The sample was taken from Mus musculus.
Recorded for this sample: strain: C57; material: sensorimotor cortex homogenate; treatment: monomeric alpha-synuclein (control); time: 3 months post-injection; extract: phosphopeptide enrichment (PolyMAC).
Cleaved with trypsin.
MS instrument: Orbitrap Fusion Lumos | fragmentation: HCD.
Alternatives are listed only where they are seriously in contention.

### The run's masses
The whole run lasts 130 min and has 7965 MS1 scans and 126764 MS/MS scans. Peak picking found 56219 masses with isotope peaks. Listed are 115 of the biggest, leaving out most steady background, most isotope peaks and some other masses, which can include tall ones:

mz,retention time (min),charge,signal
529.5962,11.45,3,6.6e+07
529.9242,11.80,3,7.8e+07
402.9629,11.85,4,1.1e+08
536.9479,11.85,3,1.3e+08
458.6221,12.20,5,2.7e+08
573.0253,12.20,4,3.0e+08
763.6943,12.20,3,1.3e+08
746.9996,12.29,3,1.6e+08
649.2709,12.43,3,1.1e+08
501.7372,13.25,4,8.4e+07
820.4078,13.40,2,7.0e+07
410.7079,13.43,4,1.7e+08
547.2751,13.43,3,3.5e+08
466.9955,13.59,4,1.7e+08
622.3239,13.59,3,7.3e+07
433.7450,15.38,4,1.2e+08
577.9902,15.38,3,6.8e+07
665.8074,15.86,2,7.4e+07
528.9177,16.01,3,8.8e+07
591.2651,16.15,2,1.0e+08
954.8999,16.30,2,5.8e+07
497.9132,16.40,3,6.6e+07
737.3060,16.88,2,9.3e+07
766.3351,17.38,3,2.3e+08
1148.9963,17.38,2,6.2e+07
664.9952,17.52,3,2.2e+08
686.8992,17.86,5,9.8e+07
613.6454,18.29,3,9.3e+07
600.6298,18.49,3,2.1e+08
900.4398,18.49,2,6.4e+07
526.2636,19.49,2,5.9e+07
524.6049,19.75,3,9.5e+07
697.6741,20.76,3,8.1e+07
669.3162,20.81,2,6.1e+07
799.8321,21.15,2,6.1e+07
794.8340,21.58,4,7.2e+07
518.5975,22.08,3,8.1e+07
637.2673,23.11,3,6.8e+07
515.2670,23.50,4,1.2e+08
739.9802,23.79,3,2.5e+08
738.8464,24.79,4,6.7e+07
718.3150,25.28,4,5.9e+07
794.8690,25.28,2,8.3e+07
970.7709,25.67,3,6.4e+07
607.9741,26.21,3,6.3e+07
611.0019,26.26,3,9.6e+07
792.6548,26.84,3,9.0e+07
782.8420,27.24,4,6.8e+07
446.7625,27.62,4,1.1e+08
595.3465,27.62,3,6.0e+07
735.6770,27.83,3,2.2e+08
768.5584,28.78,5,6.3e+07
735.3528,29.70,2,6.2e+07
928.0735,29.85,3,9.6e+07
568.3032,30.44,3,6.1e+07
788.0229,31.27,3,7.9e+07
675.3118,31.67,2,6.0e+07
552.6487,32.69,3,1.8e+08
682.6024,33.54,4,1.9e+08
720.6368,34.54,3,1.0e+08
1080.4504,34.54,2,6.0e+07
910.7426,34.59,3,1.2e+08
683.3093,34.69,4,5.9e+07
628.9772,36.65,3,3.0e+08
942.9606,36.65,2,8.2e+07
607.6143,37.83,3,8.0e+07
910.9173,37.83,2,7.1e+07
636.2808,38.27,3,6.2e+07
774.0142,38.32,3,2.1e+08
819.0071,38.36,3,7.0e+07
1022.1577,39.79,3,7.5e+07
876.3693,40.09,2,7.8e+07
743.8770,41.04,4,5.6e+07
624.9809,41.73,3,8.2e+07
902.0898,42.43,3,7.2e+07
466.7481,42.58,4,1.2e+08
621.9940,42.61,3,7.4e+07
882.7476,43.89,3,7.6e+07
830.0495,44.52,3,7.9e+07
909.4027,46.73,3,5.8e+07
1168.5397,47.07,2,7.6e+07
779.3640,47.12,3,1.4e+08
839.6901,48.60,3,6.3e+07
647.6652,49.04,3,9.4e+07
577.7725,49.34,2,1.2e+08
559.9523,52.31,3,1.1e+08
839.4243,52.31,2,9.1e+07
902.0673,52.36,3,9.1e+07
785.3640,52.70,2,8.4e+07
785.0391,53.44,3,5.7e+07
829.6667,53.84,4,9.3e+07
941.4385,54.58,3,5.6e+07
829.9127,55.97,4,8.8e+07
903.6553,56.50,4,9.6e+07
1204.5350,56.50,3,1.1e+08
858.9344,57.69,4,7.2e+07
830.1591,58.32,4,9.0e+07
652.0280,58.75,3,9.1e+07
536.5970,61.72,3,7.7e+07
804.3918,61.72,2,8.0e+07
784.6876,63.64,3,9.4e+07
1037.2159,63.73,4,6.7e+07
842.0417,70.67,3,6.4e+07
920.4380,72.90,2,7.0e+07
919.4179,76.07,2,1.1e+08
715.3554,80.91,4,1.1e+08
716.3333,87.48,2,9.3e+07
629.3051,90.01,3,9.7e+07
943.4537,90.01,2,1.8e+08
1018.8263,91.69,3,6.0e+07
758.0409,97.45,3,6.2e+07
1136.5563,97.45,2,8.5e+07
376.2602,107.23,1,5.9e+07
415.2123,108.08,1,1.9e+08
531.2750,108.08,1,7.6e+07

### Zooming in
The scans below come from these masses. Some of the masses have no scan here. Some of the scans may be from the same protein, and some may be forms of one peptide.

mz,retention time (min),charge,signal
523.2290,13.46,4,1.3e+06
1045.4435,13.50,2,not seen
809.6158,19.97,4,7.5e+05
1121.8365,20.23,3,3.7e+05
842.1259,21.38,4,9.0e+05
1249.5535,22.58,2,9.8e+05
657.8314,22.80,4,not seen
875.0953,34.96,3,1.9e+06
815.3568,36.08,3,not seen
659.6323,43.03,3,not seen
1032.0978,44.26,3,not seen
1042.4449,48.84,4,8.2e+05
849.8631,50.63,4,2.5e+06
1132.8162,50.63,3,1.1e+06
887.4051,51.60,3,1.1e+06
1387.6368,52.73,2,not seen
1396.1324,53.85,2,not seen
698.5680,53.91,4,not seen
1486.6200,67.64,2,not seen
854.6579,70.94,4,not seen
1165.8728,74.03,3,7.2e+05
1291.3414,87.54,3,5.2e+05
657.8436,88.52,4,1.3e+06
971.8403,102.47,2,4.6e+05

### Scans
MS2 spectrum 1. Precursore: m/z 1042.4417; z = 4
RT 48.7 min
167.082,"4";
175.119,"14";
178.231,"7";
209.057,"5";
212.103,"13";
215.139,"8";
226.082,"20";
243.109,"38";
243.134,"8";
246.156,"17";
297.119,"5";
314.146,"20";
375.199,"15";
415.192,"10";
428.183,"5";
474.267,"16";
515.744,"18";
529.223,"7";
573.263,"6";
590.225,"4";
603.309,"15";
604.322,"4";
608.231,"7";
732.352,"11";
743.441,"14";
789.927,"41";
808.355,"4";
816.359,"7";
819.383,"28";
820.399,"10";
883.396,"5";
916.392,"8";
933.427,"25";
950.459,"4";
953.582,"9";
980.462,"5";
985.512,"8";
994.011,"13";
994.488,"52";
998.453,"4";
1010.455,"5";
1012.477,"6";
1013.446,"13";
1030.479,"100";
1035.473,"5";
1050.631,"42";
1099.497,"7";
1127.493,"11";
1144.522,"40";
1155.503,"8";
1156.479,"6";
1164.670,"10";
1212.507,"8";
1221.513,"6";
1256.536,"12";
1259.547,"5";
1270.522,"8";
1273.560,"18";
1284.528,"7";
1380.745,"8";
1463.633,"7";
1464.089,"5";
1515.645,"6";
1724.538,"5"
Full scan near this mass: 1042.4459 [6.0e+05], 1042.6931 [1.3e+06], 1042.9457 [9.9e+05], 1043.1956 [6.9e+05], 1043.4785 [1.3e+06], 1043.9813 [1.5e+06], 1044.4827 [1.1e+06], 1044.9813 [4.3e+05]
Peaks accounted for:
* 175.119 = y1
* 246.156 = y2
* 375.199 = y3
* 474.267 = y4
* 603.309 = y5
* 732.352 = y6
* 819.383 = y7
* 933.427 = y8
* 1030.479 = y9
* 515.744 = y9 2+
* 1144.522 = y10
* 1273.560 = y11
* 243.109 = b2
* 314.146 = b3
* 415.192 = b4
* 573.263 = b6
* 916.392 = y8-NH3
* 1012.477 = y9-H2O
* 1013.446 = y9-NH3
* 1127.493 = y10-NH3
* 1256.536 = y11-NH3
* 226.082 = b2-NH3
* 297.119 = b3-NH3
* 212.103 = int NP
* 215.139 = int TI
* 243.134 = int IE
Best candidate: NQATSASS(ph)EKDNDDDQSDKGTYTIELENPNSEEVEAR
Assignment confidence: long shot, 20%
Also possible: NQATSAS(ph)SEKDNDDDQSDKGTYTIELENPNSEEVEAR (long shot, 20%); NQATSASSEKDNDDDQS(ph)DKGTYTIELENPNSEEVEAR (long shot, 20%); NQATSASSEKDNDDDQSDKGTYT(ph)IELENPNSEEVEAR (long shot, 15%)
Localization is not certain.
Protein: Centrosomal protein of 170 kDa (Cep170, Q6A065), if the peptide is right

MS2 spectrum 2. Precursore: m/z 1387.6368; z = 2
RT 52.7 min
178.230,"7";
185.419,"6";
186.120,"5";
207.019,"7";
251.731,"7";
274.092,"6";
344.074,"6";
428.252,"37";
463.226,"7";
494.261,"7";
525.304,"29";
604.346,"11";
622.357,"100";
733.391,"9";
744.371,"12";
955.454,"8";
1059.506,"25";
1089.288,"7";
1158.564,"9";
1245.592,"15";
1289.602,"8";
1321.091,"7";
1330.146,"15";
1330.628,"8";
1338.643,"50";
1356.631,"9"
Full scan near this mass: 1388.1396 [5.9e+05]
Peaks accounted for:
* 428.252 = y4
* 525.304 = y5
* 622.357 = y6
* 744.371 = b6
* 1059.506 = b9
* 1158.564 = b10
* 604.346 = y6-H2O
* 733.391 = y7-NH3
* 1356.631 = b12-H3PO4
* 1338.643 = p-H3PO4 2+
Best candidate: FPVREDLSDVT(ph)DEDTGPAQPPPPSK
Assignment confidence: toss-up, 55%
Also possible: FPVREDLSDVTDEDT(ph)GPAQPPPPSK (long shot, 30%)
Localization is not certain.
Protein: Rab-like protein 6 (Rabl6, Q5U3K5)

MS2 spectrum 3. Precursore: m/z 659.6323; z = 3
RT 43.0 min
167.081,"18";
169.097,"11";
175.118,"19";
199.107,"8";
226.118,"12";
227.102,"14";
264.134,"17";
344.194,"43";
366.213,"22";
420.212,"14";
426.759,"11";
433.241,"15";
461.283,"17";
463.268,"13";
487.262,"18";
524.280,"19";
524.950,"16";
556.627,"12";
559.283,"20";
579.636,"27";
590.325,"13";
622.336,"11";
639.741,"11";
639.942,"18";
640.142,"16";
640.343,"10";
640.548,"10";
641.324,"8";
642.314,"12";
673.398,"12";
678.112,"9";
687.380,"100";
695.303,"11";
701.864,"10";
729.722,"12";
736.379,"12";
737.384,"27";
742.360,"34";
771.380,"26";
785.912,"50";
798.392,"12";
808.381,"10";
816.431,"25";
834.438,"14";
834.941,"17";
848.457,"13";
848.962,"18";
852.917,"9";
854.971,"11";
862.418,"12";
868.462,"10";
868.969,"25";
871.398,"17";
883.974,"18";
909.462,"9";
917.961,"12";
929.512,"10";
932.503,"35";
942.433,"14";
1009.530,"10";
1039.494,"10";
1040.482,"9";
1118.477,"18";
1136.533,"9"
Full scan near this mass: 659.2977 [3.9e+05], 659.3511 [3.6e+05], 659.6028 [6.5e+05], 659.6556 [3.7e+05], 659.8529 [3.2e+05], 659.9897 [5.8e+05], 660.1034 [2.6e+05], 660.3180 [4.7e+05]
Peaks accounted for:
* 175.118 = y1
* 524.280 = y4
* 742.360 = y6
* 871.398 = y7
* 942.433 = y8
* 1039.494 = y9
* 1136.533 = y10
* 798.392 = y14-H3PO4 2+
* 862.418 = y15-H3PO4 2+
* 420.212 = b8-H3PO4 2+
Best candidate: GPQYRAS(ph)PPAESMSVYR at M+1
Assignment confidence: very likely, 90%
Also possible: none in contention
Protein: Protein TANC2 (Tanc2, A2A690)

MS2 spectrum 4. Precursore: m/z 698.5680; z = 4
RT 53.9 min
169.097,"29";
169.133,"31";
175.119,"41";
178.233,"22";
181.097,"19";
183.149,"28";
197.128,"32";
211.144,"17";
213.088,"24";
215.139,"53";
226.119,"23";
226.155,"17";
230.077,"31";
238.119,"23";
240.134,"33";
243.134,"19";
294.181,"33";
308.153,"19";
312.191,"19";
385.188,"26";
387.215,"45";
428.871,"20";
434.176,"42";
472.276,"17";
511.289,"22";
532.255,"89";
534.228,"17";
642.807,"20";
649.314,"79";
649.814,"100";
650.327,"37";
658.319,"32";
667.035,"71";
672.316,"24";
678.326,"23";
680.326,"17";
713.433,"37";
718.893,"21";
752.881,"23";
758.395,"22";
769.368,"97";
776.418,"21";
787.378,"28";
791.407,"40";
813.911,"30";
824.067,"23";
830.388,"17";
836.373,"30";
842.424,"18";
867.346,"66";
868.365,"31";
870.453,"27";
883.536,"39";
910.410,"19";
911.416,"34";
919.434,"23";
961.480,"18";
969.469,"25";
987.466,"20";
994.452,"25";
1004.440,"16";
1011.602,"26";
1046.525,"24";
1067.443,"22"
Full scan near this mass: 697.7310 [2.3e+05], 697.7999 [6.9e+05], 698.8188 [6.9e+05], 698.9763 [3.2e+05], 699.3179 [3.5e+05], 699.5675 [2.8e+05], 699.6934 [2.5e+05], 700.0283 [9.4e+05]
Peaks accounted for:
* 175.119 = y1
* 532.255 = y4
* 867.346 = y7
* 434.176 = y7 2+
* 243.134 = b2
* 308.153 = y5-H3PO4 2+
* 672.316 = y6-H3PO4
* 769.368 = y7-H3PO4
* 385.188 = y7-H3PO4 2+
* 758.395 = b15-H2O 2+
* 215.139 = a2
* 312.191 = a3
* 511.289 = int PLTQA
Best candidate: ELPLTQAPSAHSSITSGSC(cam)PGT(ph)PEMR
Assignment confidence: toss-up, 60%
Also possible: none in contention
Protein: Protein TANC2 (Tanc2, A2A690), if the peptide is right

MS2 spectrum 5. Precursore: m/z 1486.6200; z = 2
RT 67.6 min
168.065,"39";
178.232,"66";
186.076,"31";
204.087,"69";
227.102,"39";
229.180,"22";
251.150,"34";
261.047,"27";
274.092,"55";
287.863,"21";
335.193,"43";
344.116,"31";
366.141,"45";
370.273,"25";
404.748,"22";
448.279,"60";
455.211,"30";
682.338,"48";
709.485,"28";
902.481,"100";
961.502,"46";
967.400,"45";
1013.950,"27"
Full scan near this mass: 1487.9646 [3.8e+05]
Peaks accounted for:
* 335.193 = y3
* 448.279 = y4
* 902.481 = y8
* 251.150 = b2
* 455.211 = int PELD
Best candidate: LHGGFDS(ph)DC(cam)SEDGEALNGEPELDLTSK
Assignment confidence: toss-up, 40%
Also possible: LHGGFDSDC(cam)S(ph)EDGEALNGEPELDLTSK (long shot, 20%)
Localization is not certain.
Protein: GTP-binding protein 1 (Gtpbp1, O08582), if the peptide is right

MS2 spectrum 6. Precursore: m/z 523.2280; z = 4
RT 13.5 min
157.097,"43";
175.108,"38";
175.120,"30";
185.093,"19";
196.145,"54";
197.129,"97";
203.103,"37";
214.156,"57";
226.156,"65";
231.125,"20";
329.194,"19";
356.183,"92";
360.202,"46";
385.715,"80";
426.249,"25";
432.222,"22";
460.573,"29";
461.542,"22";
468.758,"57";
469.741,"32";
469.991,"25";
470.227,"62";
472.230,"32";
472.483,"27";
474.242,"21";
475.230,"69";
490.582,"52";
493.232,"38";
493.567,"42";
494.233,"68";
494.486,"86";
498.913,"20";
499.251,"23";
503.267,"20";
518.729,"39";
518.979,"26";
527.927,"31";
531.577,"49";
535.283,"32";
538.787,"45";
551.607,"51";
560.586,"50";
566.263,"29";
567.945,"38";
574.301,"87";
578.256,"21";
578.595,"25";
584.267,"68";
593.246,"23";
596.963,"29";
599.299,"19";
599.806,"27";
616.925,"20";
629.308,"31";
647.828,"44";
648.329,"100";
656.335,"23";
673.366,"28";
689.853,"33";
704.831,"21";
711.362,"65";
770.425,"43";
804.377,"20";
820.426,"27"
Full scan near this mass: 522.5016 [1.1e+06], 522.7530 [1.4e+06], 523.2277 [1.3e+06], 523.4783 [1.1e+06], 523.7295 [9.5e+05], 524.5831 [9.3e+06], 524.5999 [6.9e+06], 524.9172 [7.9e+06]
Peaks accounted for:
* 175.120 = y1
* 360.202 = y3
* 475.230 = y4
* 574.301 = y5
* 711.362 = y6
* 356.183 = y6 2+
* 468.758 = y8 2+
* 704.831 = y12 2+
* 470.227 = y12 3+
* 593.246 = y15 3+
* 616.925 = y16 3+
* 503.267 = y9-H3PO4 2+
* 538.787 = y10-H3PO4 2+
* 584.267 = b6-H3PO4
* 214.156 = a2
* 518.729 = p-H2O 4+
* 518.979 = p-NH3 4+
Best candidate: QIASDS(ph)PHAS(ph)PKHVDANR
Assignment confidence: likely, 65%
Also possible: QIAS(ph)DSPHAS(ph)PKHVDANR (long shot, 30%)
Localization is not certain.
Protein: Protein TANC2 (Tanc2, A2A690)

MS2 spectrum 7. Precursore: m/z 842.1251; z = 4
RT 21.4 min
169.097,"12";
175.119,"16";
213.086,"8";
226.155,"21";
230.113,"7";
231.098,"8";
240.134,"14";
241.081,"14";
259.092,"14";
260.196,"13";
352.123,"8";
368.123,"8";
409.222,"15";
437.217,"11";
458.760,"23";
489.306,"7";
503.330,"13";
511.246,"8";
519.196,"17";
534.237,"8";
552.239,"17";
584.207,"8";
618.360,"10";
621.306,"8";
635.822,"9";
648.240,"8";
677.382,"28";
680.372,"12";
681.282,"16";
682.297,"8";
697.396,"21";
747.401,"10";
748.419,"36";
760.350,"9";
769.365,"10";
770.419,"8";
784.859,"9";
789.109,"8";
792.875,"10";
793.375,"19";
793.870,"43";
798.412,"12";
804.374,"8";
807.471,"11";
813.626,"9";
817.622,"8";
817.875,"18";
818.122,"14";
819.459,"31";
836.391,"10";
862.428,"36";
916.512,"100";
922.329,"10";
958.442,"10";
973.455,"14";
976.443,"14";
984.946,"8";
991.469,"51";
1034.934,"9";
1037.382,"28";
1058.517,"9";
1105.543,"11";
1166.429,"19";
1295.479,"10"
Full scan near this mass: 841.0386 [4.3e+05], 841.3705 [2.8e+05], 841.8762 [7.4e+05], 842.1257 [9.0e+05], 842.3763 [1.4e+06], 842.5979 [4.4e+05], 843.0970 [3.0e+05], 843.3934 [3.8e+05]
Peaks accounted for:
* 260.196 = y2
* 489.306 = y4
* 677.382 = y6
* 748.419 = y7
* 819.459 = y8
* 916.512 = y9
* 458.760 = y9 2+
* 798.412 = y14 2+
* 437.217 = b4
* 552.239 = b5
* 681.282 = b6
* 534.237 = b5-H2O
* 1037.382 = b10-H2O
* 519.196 = b10-H2O 2+
* 1166.429 = b11-H2O
* 584.207 = b11-NH3 2+
* 1295.479 = b12-H2O
* 648.240 = b12-H2O 2+
* 409.222 = a4
* 230.113 = int AAS
* 240.134 = int PAA
* 368.123 = int N(deam)HD
Best candidate: LAN(deam)HDEGSDDEEEETPKKQNT(ph)PAASTTQLK at M+1
Assignment confidence: very likely, 90%
Also possible: none in contention
Protein: Coiled-coil and C2 domain-containing protein 1A (Cc2d1a, Q8K1A6)

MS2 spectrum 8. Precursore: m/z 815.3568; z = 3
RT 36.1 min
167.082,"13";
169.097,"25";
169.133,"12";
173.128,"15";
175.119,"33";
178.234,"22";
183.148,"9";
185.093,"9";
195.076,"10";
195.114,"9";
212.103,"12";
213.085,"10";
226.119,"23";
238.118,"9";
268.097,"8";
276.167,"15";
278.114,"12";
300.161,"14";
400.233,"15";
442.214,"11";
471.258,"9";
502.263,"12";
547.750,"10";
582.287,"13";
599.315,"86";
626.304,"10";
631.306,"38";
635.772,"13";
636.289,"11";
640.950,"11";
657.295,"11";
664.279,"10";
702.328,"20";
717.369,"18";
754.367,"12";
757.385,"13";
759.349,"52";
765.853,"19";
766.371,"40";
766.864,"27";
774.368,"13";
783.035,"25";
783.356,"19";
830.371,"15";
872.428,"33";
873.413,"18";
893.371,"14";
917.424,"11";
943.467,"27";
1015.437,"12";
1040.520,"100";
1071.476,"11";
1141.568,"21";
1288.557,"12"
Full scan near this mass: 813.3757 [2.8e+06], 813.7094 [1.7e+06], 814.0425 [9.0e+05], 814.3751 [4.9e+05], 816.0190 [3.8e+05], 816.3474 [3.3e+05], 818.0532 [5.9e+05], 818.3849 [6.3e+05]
Peaks accounted for:
* 175.119 = y1
* 276.167 = y2
* 502.263 = y4
* 599.315 = y5
* 300.161 = y5 2+
* 759.349 = y6
* 872.428 = y7
* 943.467 = y8
* 1040.520 = y9
* 582.287 = y5-NH3
* 893.371 = b9-H2O
* 442.214 = int PALC(cam)
Best candidate: SSPVNN(deam)HSSPSQT(ph)PALC(cam)PPETR
Assignment confidence: long shot, 30%
Also possible: SSPVN(deam)NHSSPSQT(ph)PALC(cam)PPETR (long shot, 30%); SSPVNNHSS(ph)PSQTPALC(cam)PPETR at M+1 (long shot, 10%); SS(ph)PVNNHSSPSQTPALC(cam)PPETR at M+1 (long shot, 5%)
Protein: Centrosomal protein of 170 kDa (Cep170, Q6A065), if the peptide is right

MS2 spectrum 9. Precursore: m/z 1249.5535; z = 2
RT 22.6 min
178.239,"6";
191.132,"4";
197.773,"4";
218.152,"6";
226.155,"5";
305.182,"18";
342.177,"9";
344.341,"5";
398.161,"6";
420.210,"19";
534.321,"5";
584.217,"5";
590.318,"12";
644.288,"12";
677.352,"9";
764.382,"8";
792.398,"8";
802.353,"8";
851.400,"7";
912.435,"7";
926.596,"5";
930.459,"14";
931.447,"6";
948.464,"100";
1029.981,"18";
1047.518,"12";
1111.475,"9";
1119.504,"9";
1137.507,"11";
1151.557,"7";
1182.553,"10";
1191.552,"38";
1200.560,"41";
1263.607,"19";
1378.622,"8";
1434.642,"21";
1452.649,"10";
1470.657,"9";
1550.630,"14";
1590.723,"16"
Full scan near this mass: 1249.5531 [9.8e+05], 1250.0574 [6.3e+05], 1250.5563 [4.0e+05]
Peaks accounted for:
* 218.152 = y2
* 305.182 = y3
* 420.210 = y4
* 590.318 = y6
* 677.352 = y7
* 764.382 = y8
* 851.400 = y9
* 948.464 = y10
* 1047.518 = y11
* 1263.607 = y13
* 1378.622 = y14
* 1590.723 = y16
* 1029.981 = y20 2+
* 1550.630 = b14
* 930.459 = y10-H2O
* 931.447 = y10-NH3
* 342.177 = b4-H3PO4
* 1137.507 = b11-H3PO4
* 1452.649 = b14-H3PO4
* 1200.560 = p-H3PO4 2+
* 226.155 = int PK
Best candidate: GKSS(ph)PKENPDDSEVPSSSGIDSAK
Assignment confidence: very likely, 90%
Also possible: GKS(ph)SPKENPDDSEVPSSSGIDSAK (long shot, 10%)
Localization is not certain.
Protein: General transcription factor IIIC, polypeptide 3 (Gtf3c3, Q3TMP1)

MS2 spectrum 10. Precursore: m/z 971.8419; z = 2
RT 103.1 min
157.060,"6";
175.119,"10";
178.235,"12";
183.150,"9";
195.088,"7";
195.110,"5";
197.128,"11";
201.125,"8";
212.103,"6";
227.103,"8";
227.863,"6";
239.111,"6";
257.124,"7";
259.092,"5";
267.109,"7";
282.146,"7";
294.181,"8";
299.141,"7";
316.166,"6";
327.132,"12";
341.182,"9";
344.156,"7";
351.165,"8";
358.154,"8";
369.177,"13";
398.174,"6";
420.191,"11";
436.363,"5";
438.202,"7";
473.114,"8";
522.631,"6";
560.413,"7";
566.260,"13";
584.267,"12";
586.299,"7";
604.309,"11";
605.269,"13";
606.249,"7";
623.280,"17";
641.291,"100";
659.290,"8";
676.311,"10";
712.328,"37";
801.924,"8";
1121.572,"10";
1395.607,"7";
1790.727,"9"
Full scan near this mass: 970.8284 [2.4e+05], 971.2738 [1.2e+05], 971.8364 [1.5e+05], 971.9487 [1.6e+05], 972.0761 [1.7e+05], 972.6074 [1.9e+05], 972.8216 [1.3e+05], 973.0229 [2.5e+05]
Peaks accounted for: -
Best candidate: no confident match

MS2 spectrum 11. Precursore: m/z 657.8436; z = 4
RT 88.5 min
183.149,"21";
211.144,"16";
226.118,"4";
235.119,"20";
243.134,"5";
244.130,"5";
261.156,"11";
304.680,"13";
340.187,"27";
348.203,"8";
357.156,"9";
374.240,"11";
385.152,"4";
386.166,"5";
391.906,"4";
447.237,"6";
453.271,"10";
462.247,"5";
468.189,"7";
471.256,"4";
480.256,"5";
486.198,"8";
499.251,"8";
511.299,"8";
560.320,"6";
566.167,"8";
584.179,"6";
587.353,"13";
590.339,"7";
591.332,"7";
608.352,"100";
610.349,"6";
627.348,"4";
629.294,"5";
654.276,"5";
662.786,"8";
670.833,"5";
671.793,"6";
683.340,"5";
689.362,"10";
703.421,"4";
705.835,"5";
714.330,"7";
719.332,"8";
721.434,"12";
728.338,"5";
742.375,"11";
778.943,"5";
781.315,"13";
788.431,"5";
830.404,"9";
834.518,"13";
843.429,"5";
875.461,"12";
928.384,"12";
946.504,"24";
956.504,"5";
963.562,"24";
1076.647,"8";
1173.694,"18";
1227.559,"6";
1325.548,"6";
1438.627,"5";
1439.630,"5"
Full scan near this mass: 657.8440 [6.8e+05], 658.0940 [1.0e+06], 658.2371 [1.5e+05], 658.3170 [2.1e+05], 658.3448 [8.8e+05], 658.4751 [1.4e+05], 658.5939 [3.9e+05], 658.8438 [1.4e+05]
Peaks accounted for:
* 261.156 = y2
* 374.240 = y3
* 511.299 = y4
* 608.352 = y5
* 304.680 = y5 2+
* 721.434 = y6
* 834.518 = y7
* 963.562 = y8
* 1076.647 = y9
* 1173.694 = y10
* 587.353 = y10 2+
* 391.906 = y10 3+
* 671.793 = b12 2+
* 244.130 = y2-NH3
* 591.332 = y5-NH3
* 778.943 = y14-H3PO4 2+
* 1325.548 = b12-NH3
* 662.786 = b12-H2O 2+
* 1438.627 = b13-NH3
* 719.332 = b13-H2O 2+
* 183.149 = int IP-CO
* 211.144 = int IP
* 235.119 = int PH
* 243.134 = int IE
* 340.187 = int PIE
* 348.203 = int IPH
* 453.271 = int IPIE
* 462.247 = int PHIN
* 1439.630 = b13-NH3 iso1
Best candidate: QGSFTIDKPS(ph)SNIPIELIPHINK
Assignment confidence: toss-up, 40%
Also possible: QGSFTIDKPSS(ph)NIPIELIPHINK (long shot, 30%); QGS(ph)FTIDKPSSNIPIELIPHINK (long shot, 15%); QGSFT(ph)IDKPSSNIPIELIPHINK (long shot, 10%)
Localization is not certain.
Protein: Centrosomal protein of 170 kDa (Cep170, Q6A065)

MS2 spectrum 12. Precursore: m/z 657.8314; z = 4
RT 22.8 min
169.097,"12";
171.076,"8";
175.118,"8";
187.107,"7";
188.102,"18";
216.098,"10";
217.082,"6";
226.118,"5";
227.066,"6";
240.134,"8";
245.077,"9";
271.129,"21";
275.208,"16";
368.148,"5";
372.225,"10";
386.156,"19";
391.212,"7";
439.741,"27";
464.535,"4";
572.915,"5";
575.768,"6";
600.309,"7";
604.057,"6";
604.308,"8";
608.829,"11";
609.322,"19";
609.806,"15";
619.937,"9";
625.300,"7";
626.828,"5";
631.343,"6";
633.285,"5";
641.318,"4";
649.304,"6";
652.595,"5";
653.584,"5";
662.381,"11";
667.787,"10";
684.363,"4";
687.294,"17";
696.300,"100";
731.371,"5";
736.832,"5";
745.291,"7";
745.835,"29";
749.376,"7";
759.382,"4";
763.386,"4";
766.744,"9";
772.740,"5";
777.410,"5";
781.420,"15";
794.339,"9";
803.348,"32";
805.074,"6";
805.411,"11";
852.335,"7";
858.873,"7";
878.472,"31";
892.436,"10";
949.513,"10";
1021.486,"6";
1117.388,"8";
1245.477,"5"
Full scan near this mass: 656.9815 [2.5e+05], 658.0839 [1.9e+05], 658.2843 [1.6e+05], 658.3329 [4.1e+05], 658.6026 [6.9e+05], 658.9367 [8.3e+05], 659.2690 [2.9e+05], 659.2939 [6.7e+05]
Peaks accounted for:
* 372.225 = y4
* 684.363 = y8
* 781.420 = y9
* 391.212 = y9 2+
* 878.472 = y10
* 439.741 = y10 2+
* 949.513 = y11
* 631.343 = y14 2+
* 772.740 = y24 3+
* 805.074 = y25 3+
* 604.057 = y25 4+
* 216.098 = b2
* 187.107 = y2-NH3
* 625.300 = b7-H2O
* 188.102 = a2
* 653.584 = p-NH3 4+
* 226.118 = int GPA
* 240.134 = int PAA
* 604.308 = y25 4+ iso1
* 805.411 = y25 3+ iso1
Best candidate: NTPAASTTQLKSS(ph)PSKAPPSGPAPAGK
Assignment confidence: long shot, 35%
Also possible: NTPAAS(ph)TTQLKSSPSKAPPSGPAPAGK (long shot, 25%); NTPAASTTQLKS(ph)SPSKAPPSGPAPAGK (long shot, 10%); NTPAAST(ph)TQLKSSPSKAPPSGPAPAGK (long shot, 10%)
Localization is not certain.
Protein: Coiled-coil and C2 domain-containing protein 1A (Cc2d1a, Q8K1A6), if the peptide is right

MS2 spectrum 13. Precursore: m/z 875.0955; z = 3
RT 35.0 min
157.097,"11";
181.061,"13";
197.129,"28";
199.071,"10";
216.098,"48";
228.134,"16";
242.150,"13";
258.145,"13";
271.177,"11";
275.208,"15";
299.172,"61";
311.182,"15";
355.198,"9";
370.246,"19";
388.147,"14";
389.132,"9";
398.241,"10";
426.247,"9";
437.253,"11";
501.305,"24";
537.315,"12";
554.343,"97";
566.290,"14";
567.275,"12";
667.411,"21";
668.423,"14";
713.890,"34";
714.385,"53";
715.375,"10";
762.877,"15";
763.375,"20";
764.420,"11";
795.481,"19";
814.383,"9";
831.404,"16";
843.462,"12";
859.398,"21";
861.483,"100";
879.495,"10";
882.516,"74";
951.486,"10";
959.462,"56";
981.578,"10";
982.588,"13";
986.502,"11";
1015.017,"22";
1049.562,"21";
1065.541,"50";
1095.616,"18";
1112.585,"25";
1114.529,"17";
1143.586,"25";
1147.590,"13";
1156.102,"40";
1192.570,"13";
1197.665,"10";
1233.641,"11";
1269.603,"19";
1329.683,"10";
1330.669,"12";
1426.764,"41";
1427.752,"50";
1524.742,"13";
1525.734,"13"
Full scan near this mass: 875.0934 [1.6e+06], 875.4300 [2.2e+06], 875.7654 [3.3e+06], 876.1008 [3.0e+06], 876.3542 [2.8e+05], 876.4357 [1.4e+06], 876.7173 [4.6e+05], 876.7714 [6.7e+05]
Peaks accounted for:
* 554.343 = y5
* 795.481 = y7
* 398.241 = y7 2+
* 882.516 = y8
* 981.578 = y9
* 1095.616 = y10
* 216.098 = b2
* 537.315 = y5-NH3
* 199.071 = b2-NH3
* 311.182 = int PGR
Best candidate: SQSGS(ph)PVRYQQETNVSQLPGRPK
Assignment confidence: toss-up, 45%
Also possible: SQS(ph)GSPVRYQQETNVSQLPGRPK (long shot, 25%); SQSGSPVRYQQET(ph)NVSQLPGRPK (long shot, 10%); SQSGSPVRY(ph)QQETNVSQLPGRPK (long shot, 10%)
Localization is not certain.
Protein: Protein TANC2 (Tanc2, A2A690)

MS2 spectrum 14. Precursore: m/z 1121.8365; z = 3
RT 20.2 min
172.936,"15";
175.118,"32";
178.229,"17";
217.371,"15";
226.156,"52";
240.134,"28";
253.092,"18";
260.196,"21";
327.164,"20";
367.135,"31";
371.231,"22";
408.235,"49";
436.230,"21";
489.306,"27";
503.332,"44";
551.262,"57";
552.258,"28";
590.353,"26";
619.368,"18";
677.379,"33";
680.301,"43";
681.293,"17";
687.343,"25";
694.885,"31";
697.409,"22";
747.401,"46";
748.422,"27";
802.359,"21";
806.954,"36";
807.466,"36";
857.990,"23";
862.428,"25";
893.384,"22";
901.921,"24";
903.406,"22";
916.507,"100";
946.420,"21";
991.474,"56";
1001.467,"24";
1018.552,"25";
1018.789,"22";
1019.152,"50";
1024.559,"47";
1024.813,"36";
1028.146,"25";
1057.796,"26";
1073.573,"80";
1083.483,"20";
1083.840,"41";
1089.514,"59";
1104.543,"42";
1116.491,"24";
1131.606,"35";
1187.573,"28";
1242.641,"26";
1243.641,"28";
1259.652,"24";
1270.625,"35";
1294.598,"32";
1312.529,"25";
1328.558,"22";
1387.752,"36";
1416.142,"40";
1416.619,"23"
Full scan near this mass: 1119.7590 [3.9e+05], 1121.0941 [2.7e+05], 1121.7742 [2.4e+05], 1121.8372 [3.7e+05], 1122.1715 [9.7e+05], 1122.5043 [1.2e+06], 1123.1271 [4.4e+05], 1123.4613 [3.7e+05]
Peaks accounted for:
* 260.196 = y2
* 489.306 = y4
* 590.353 = y5
* 677.379 = y6
* 748.422 = y7
* 916.507 = y9
* 1131.606 = y11
* 1259.652 = y12
* 1387.752 = y13
* 806.954 = y15 2+
* 436.230 = b4
* 551.262 = b5
* 680.301 = b6
* 371.231 = y3-NH3
* 1242.641 = y12-NH3
* 408.235 = a4
* 240.134 = int PAA
* 327.164 = int PAAS
* 367.135 = int NHD
* 1243.641 = y12-NH3 iso1
Best candidate: LANHDEGS(ph)DDEEEETPKKQNTPAASTTQLK
Assignment confidence: toss-up, 50%
Also possible: LANHDEGSDDEEEET(ph)PKKQNTPAASTTQLK (toss-up, 40%)
Localization is not certain.
Protein: Coiled-coil and C2 domain-containing protein 1A (Cc2d1a, Q8K1A6)

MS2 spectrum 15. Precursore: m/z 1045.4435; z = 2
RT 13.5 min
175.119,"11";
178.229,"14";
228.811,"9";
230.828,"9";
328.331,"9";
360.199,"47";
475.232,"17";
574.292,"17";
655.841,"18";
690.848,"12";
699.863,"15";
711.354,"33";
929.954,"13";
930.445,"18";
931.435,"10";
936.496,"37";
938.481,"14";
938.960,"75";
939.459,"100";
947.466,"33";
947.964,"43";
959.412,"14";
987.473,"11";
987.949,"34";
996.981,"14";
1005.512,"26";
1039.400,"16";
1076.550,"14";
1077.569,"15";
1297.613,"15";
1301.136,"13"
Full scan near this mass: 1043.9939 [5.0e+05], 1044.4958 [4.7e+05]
Peaks accounted for:
* 175.119 = y1
* 360.199 = y3
* 475.232 = y4
* 574.292 = y5
* 711.354 = y6
* 936.496 = y8
* 1005.512 = y9-H3PO4
* 1076.550 = y10-H3PO4
* 655.841 = y12-H3PO4 2+
Best candidate: QIASDS(ph)PHAS(ph)PKHVDANR
Assignment confidence: likely, 70%
Also possible: QIAS(ph)DSPHAS(ph)PKHVDANR (long shot, 20%)
Localization is not certain.
Protein: Protein TANC2 (Tanc2, A2A690)

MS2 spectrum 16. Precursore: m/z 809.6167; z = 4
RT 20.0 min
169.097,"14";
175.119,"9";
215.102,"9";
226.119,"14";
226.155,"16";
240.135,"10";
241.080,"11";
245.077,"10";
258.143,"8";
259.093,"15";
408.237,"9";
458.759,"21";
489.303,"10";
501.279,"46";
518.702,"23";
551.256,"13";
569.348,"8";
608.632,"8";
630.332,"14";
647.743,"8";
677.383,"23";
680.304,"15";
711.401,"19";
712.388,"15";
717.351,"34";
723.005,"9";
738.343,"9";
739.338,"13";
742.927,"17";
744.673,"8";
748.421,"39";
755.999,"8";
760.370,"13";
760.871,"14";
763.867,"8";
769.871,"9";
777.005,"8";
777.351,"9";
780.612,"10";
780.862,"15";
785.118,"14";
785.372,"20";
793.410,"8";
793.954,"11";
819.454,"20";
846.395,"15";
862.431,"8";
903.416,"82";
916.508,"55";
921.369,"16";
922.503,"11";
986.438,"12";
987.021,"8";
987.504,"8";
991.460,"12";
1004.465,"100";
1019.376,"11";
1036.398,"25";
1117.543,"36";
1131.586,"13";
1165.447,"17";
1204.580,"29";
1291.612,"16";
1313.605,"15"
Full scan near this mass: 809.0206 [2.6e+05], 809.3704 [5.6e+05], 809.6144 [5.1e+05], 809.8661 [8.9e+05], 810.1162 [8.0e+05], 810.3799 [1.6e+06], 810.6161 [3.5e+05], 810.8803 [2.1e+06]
Peaks accounted for:
* 489.303 = y4
* 677.383 = y6
* 748.421 = y7
* 819.454 = y8
* 916.508 = y9
* 458.759 = y9 2+
* 1131.586 = y11
* 742.927 = y14 2+
* 922.503 = y17 2+
* 987.021 = y18 2+
* 551.256 = b5
* 680.304 = b6
* 921.369 = b9-H3PO4
* 1036.398 = b10-H3PO4
* 518.702 = b10-H3PO4 2+
* 1165.447 = b11-H3PO4
* 647.743 = b12-H3PO4 2+
* 785.118 = p-H3PO4 4+
* 240.135 = int PAA
* 785.372 = p-H3PO4 4+ iso1
Best candidate: LANHDEGS(ph)DDEEEETPKKNTPAASTTQLK
Assignment confidence: very likely, 90%
Also possible: none in contention
Protein: a variant or close relative of Coiled-coil and C2 domain-containing protein 1A (Cc2d1a, Q8K1A6)
Likely interfering peptide: VDNSSLTGESEPQTR, 2+, precursor 810.38. Ions: y1 175.119, b2 215.102, y4 501.279, y6 717.351, y7 846.395, y8 903.416, y9 1004.465, y10 1117.543, y11 1204.580, y12 1291.612

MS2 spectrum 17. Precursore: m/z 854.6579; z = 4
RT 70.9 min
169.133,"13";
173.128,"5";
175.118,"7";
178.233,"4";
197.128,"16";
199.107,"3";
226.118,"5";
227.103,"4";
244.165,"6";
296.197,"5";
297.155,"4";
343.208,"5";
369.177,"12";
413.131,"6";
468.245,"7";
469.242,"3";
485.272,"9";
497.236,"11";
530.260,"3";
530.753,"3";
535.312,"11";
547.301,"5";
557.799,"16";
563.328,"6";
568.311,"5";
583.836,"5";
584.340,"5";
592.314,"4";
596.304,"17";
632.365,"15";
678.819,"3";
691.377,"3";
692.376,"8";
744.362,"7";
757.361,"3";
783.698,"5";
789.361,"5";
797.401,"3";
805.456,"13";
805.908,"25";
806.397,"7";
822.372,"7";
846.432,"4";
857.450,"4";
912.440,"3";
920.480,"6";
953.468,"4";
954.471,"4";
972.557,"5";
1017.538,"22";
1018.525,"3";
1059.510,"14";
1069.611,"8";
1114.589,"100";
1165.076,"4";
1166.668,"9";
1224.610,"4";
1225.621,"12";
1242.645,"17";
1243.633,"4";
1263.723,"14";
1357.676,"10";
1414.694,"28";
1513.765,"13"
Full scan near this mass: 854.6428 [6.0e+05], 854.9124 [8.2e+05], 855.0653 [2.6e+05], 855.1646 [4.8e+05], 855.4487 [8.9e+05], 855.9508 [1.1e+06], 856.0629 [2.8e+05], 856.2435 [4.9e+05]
Peaks accounted for:
* 175.118 = y1
* 547.301 = y5
* 972.557 = y9
* 1069.611 = y10
* 535.312 = y10 2+
* 1166.668 = y11
* 583.836 = y11 2+
* 1263.723 = y12
* 632.365 = y12 2+
* 744.362 = b6
* 857.450 = b7
* 1059.510 = b9
* 530.260 = b9 2+
* 678.819 = b12-H3PO4 2+
* 584.340 = y11 2+ iso1
Best candidate: FPVREDLSDVT(ph)DEDTGPAQPPPPSKLPGAFR
Assignment confidence: toss-up, 50%
Also possible: FPVREDLSDVTDEDT(ph)GPAQPPPPSKLPGAFR (toss-up, 40%)
Localization is not certain.
Protein: Rab-like protein 6 (Rabl6, Q5U3K5)
Likely interfering peptide: VPVGDQPPDIEFQIR, 2+, precursor 855.45. Ions: b2 197.128, b3 296.197, b5 468.245, y4 563.328, b6 596.304, y5 692.376, y6 805.456, y7 920.480, y8 1017.538, b10 1018.525, y9 1114.589, y10 1242.645, y11 1357.676, y12 1414.694, y13 1513.765

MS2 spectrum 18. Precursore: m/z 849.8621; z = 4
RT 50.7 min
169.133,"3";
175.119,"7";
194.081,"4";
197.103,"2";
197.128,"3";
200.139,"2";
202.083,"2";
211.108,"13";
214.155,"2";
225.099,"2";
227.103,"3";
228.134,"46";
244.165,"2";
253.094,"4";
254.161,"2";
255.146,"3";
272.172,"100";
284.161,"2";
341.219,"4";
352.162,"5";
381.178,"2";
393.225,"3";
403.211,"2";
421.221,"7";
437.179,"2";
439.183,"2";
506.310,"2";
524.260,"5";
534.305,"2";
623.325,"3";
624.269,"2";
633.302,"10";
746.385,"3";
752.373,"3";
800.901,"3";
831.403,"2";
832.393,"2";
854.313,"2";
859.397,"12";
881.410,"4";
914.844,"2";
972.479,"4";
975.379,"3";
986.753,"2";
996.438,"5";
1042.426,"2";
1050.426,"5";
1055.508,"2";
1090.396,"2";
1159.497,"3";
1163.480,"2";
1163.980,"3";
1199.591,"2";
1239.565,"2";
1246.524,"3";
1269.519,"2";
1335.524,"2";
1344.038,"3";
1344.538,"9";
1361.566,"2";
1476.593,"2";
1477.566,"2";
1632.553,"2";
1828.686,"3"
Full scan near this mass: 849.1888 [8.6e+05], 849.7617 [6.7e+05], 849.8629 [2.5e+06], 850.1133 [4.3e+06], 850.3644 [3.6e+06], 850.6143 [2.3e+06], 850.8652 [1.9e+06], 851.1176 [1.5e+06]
Peaks accounted for:
* 175.119 = y1
* 272.172 = y2
* 524.260 = y4
* 623.325 = y5
* 752.373 = y6
* 881.410 = y7
* 996.438 = y8
* 1159.497 = y9
* 1246.524 = y10
* 1361.566 = y11
* 1476.593 = y12
* 228.134 = b2
* 341.219 = b3
* 1199.591 = b11
* 1042.426 = b27 3+
* 254.161 = y2-H2O
* 255.146 = y2-NH3
* 1344.538 = y11-NH3
* 1050.426 = y18-H3PO4 2+
* 1090.396 = y18-H2O 2+
* 1163.480 = y20-H3PO4 2+
* 1269.519 = y22-H3PO4 2+
* 211.108 = b2-NH3
* 200.139 = a2
* 169.133 = int PV-CO
* 197.103 = int SH-CO
* 197.128 = int PV
* 225.099 = int SH
* 227.103 = int PE
* 253.094 = int HD
* 284.161 = int PVS
* 352.162 = int VHD
* 421.221 = int PVSH
* 437.179 = int SHPD
* 439.183 = int PDPE
* 633.302 = int PVSHPD
* 1163.980 = y20-H3PO4 2+ iso1
Best candidate: VQIPVSHPDPEPVS(ph)DNEDDSYDEEVHDPR
Assignment confidence: near certain, 99%
Also possible: none in contention
Protein: Zona occludens protein 1 (Tjp1, B9EHJ3)

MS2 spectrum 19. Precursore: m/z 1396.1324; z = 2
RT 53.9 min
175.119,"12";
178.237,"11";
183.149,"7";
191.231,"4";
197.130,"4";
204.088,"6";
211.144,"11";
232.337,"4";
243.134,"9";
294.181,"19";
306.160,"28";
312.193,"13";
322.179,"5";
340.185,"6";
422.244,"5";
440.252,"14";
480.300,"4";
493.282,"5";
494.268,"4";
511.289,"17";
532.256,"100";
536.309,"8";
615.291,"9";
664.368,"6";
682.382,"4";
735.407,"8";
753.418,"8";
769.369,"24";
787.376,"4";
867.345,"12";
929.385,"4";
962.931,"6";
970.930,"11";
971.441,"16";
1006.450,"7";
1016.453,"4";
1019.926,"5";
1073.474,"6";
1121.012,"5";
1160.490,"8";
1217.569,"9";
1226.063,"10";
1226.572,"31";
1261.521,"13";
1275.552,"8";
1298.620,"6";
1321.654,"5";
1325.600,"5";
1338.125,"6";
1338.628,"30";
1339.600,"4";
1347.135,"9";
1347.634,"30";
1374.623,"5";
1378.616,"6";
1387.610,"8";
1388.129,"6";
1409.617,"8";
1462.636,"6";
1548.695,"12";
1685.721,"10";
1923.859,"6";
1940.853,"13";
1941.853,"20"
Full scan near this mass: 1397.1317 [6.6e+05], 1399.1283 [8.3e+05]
Peaks accounted for:
* 175.119 = y1
* 306.160 = y2
* 532.256 = y4
* 867.345 = y7
* 1019.926 = y19 2+
* 243.134 = b2
* 340.185 = b3
* 682.382 = b6
* 753.418 = b7
* 615.291 = y5-H3PO4
* 769.369 = y7-H3PO4
* 1160.490 = y11-H3PO4
* 1261.521 = y12-H3PO4
* 1374.623 = y13-H3PO4
* 1548.695 = y15-H3PO4
* 1685.721 = y16-H3PO4
* 1940.853 = y19-H3PO4
* 970.930 = y19-H3PO4 2+
* 1006.450 = y20-H3PO4 2+
* 1121.012 = y22-H3PO4 2+
* 1226.063 = y24-H3PO4 2+
* 322.179 = b3-H2O
* 536.309 = b5-H2O
* 664.368 = b6-H2O
* 735.407 = b7-H2O
* 312.193 = a3
* 1347.135 = p-H3PO4 2+
* 1387.610 = p-NH3 2+
* 183.149 = int LP-CO
* 211.144 = int LP
* 440.252 = int PLTQ
* 511.289 = int PLTQA
* 1941.853 = y19-H3PO4 iso1
Best candidate: ELPLTQAPSAHSSITSGSC(cam)PGT(ph)PEMR
Assignment confidence: near certain, 98%
Also possible: none in contention
Protein: Protein TANC2 (Tanc2, A2A690)

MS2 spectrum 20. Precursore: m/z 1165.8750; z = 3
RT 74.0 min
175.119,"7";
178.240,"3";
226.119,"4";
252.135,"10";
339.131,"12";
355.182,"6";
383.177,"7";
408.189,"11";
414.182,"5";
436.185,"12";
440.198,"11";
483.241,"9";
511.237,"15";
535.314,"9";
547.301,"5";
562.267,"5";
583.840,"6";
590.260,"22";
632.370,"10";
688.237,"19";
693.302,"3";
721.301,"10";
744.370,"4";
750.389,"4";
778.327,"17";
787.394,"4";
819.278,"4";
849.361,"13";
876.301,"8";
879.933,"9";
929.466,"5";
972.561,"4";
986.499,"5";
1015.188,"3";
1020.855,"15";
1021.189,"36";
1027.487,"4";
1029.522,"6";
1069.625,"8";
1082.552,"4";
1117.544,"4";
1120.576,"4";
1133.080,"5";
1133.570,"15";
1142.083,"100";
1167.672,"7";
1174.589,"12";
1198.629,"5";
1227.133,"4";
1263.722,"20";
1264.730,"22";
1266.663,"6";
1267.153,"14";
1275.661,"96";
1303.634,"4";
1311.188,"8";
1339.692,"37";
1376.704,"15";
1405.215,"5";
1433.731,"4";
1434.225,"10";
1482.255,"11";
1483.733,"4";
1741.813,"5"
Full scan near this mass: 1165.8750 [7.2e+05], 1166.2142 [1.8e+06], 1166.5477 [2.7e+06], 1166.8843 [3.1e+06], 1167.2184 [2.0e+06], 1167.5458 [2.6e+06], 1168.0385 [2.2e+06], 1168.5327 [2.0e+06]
Peaks accounted for:
* 175.119 = y1
* 547.301 = y5
* 972.561 = y9
* 1069.625 = y10
* 535.314 = y10 2+
* 583.840 = y11 2+
* 1263.722 = y12
* 632.370 = y12 2+
* 744.370 = b6
* 1264.730 = y12 iso1
Best candidate: FPVREDLS(ph)DVTDEDT(ph)GPAQPPPPSKLPGAFR
Assignment confidence: long shot, 30%
Also possible: FPVREDLS(ph)DVT(ph)DEDTGPAQPPPPSKLPGAFR (long shot, 25%); FPVREDLSDVT(ph)DEDT(ph)GPAQPPPPSKLPGAFR (long shot, 5%)
Localization is not certain.
Protein: Rab-like protein 6 (Rabl6, Q5U3K5), if the peptide is right

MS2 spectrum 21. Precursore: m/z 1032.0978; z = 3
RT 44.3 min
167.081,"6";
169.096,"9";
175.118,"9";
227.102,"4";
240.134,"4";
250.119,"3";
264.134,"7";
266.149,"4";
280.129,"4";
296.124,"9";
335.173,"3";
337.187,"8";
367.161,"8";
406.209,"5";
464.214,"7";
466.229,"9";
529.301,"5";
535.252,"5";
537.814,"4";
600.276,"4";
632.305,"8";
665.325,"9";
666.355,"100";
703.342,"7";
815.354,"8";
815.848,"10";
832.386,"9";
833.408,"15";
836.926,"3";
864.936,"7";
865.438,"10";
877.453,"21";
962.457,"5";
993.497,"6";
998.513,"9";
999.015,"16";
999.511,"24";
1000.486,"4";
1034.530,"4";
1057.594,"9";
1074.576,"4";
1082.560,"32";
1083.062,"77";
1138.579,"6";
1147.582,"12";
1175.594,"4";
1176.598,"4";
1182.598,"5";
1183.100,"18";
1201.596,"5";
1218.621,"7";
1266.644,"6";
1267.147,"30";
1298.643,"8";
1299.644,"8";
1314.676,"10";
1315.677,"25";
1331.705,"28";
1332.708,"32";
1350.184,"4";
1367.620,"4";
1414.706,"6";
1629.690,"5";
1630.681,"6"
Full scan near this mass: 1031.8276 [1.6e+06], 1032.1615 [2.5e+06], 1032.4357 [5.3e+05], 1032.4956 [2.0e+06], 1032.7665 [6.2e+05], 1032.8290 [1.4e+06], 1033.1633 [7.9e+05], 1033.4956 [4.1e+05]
Peaks accounted for:
* 175.118 = y1
* 1629.690 = y14
* 815.354 = y14 2+
* 600.276 = b6-H3PO4
* 1367.620 = b13-H3PO4
* 815.848 = y14 2+ iso1
* 1630.681 = y14 iso1
Best candidate: T(ph)SRGSEPDDAQLQPPEDDDVNEDTVER
Assignment confidence: long shot, 30%
Also possible: TSRGS(ph)EPDDAQLQPPEDDDVNEDTVER (long shot, 15%); TS(ph)RGSEPDDAQLQPPEDDDVNEDTVER (long shot, 10%)
Localization is not certain.
Protein: RELT-like protein 2 (Rell2, Q8BRJ3), if the peptide is right

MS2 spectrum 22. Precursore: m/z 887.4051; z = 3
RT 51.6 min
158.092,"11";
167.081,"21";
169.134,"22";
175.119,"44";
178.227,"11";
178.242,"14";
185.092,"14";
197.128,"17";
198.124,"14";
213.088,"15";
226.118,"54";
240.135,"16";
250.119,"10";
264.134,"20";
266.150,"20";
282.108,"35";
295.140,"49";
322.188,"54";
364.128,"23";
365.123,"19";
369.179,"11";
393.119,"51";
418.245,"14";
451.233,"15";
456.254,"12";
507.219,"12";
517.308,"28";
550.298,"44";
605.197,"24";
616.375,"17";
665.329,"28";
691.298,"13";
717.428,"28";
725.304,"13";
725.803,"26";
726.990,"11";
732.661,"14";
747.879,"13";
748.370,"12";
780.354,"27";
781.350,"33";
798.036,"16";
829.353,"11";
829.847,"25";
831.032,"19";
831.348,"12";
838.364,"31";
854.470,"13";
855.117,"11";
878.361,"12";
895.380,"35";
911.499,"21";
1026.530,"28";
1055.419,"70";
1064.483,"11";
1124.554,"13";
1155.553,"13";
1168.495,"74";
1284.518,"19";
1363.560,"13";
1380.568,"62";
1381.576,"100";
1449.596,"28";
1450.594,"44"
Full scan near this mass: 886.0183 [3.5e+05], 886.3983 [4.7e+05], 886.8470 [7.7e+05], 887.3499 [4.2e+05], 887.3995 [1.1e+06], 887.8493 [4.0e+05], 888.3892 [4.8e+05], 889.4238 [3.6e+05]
Peaks accounted for:
* 175.119 = y1
* 418.245 = y4
* 517.308 = y5
* 616.375 = y6
* 717.428 = y7
* 854.470 = y8
* 911.499 = y9
* 456.254 = y9 2+
* 1026.530 = y10
* 1155.553 = y11
* 158.092 = y1-NH3
* 878.361 = y16-NH3 2+
Best candidate: AVPVS(ph)PSAVEEDEDEDGHTVVATAR
Assignment confidence: likely, 70%
Also possible: AVPVSPS(ph)AVEEDEDEDGHTVVATAR (long shot, 15%)
Localization is not certain.
Protein: Zona occludens protein 1 (Tjp1, B9EHJ3)

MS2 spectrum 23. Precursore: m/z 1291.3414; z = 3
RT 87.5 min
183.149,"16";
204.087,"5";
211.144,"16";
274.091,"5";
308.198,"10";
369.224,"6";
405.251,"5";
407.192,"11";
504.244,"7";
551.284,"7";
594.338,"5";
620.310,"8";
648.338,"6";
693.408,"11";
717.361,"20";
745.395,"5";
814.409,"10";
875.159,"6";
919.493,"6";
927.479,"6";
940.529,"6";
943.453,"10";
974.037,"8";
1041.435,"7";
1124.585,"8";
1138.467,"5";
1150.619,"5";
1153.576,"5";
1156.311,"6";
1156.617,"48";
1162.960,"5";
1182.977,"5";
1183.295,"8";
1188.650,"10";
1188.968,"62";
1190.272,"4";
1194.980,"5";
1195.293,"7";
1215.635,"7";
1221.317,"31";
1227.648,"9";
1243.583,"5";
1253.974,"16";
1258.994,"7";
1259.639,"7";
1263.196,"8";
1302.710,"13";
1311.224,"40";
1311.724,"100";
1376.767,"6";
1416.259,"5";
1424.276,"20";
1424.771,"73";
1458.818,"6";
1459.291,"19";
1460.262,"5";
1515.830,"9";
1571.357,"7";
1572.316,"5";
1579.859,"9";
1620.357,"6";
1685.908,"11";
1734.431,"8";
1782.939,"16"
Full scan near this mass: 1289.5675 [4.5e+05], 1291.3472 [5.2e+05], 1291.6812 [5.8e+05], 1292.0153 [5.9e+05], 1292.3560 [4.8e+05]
Peaks accounted for:
* 369.224 = y3
* 594.338 = y5
* 693.408 = y6
* 919.493 = y8
* 974.037 = y18 2+
* 1311.224 = y25 2+
* 1424.276 = y27 2+
* 1782.939 = y33 2+
* 211.144 = b2
* 308.198 = b3
* 405.251 = b4
* 745.395 = b7
* 1302.710 = y25-NH3 2+
* 1153.576 = b11-H3PO4
* 183.149 = a2
* 407.192 = int PPPD
* 504.244 = int PPPPD
* 551.284 = int PPDQL
* 648.338 = int PPPDQL
* 1311.724 = y25 2+ iso1
Best candidate: LPPPPDQLS(ph)PEPPLPAAQPLTSASTLTRPEVPQPPR
Assignment confidence: very likely, 90%
Also possible: none in contention
Protein: Coiled-coil and C2 domain-containing protein 1A (Cc2d1a, Q8K1A6)

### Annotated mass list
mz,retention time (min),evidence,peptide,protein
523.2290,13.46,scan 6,QIASDS(ph)PHAS(ph)PKHVDANR (site uncertain),Tanc2
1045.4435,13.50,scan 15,QIASDS(ph)PHAS(ph)PKHVDANR (site uncertain),Tanc2
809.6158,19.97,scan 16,LANHDEGS(ph)DDEEEETPKKNTPAASTTQLK,a variant or close relative of Cc2d1a
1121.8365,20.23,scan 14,LANHDEGS(ph)DDEEEETPKKQNTPAASTTQLK (site uncertain),Cc2d1a
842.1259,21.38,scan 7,LAN(deam)HDEGSDDEEEETPKKQNT(ph)PAASTTQLK at M+1,Cc2d1a
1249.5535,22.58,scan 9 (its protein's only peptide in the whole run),GKSS(ph)PKENPDDSEVPSSSGIDSAK (site uncertain),Gtf3c3 (rests on one peptide)
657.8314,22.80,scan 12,NTPAASTTQLKSS(ph)PSKAPPSGPAPAGK (only a guess),"Cc2d1a, if the peptide is right"
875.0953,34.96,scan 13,SQSGS(ph)PVRYQQETNVSQLPGRPK (site uncertain),Tanc2
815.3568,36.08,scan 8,SSPVNN(deam)HSSPSQT(ph)PALC(cam)PPETR (only a guess),"Cep170, if the peptide is right"
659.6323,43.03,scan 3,GPQYRAS(ph)PPAESMSVYR at M+1,Tanc2
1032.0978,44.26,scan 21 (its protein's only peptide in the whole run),T(ph)SRGSEPDDAQLQPPEDDDVNEDTVER (only a guess),"Rell2, if the peptide is right (rests on one peptide)"
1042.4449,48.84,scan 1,NQATSASS(ph)EKDNDDDQSDKGTYTIELENPNSEEVEAR (only a guess),"Cep170, if the peptide is right"
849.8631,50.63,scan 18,VQIPVSHPDPEPVS(ph)DNEDDSYDEEVHDPR,Tjp1
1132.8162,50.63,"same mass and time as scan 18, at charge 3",VQIPVSHPDPEPVS(ph)DNEDDSYDEEVHDPR,Tjp1
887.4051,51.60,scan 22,AVPVS(ph)PSAVEEDEDEDGHTVVATAR (site uncertain),Tjp1
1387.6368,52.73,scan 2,FPVREDLSDVT(ph)DEDTGPAQPPPPSK (site uncertain),Rabl6
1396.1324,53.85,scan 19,ELPLTQAPSAHSSITSGSC(cam)PGT(ph)PEMR,Tanc2
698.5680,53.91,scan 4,ELPLTQAPSAHSSITSGSC(cam)PGT(ph)PEMR (uncertain),"Tanc2, if the peptide is right"
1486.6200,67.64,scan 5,LHGGFDS(ph)DC(cam)SEDGEALNGEPELDLTSK (only a guess),"Gtpbp1, if the peptide is right"
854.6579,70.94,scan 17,FPVREDLSDVT(ph)DEDTGPAQPPPPSKLPGAFR (site uncertain),Rabl6
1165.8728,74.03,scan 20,FPVREDLS(ph)DVTDEDT(ph)GPAQPPPPSKLPGAFR (only a guess),"Rabl6, if the peptide is right"
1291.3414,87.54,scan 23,LPPPPDQLS(ph)PEPPLPAAQPLTSASTLTRPEVPQPPR,Cc2d1a
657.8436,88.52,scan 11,QGSFTIDKPS(ph)SNIPIELIPHINK (site uncertain),Cep170
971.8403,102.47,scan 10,unassigned,-

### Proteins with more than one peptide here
- Scans 2 and 17: 2 peptides of Rab-like protein 6 (Rabl6, Q5U3K5). These scans cover residues 587-617 of its 725 residues. Scan 20 may belong here too.
- Scans 3, 6, 13, 15 and 19: 4 peptides of Protein TANC2 (Tanc2, A2A690). These scans cover residues 395-438 and 1543-1582 of its 1994 residues. Scan 4 may belong here too.
- Scans 7, 14, 16 and 23: 3 peptides of Coiled-coil and C2 domain-containing protein 1A (Cc2d1a, Q8K1A6) or of its close relatives. Scan 12 may belong here too.
- Scans 18 and 22: 2 peptides of Zona occludens protein 1 (Tjp1, B9EHJ3). These scans cover residues 112-140 and 1530-1554 of its 1685 residues.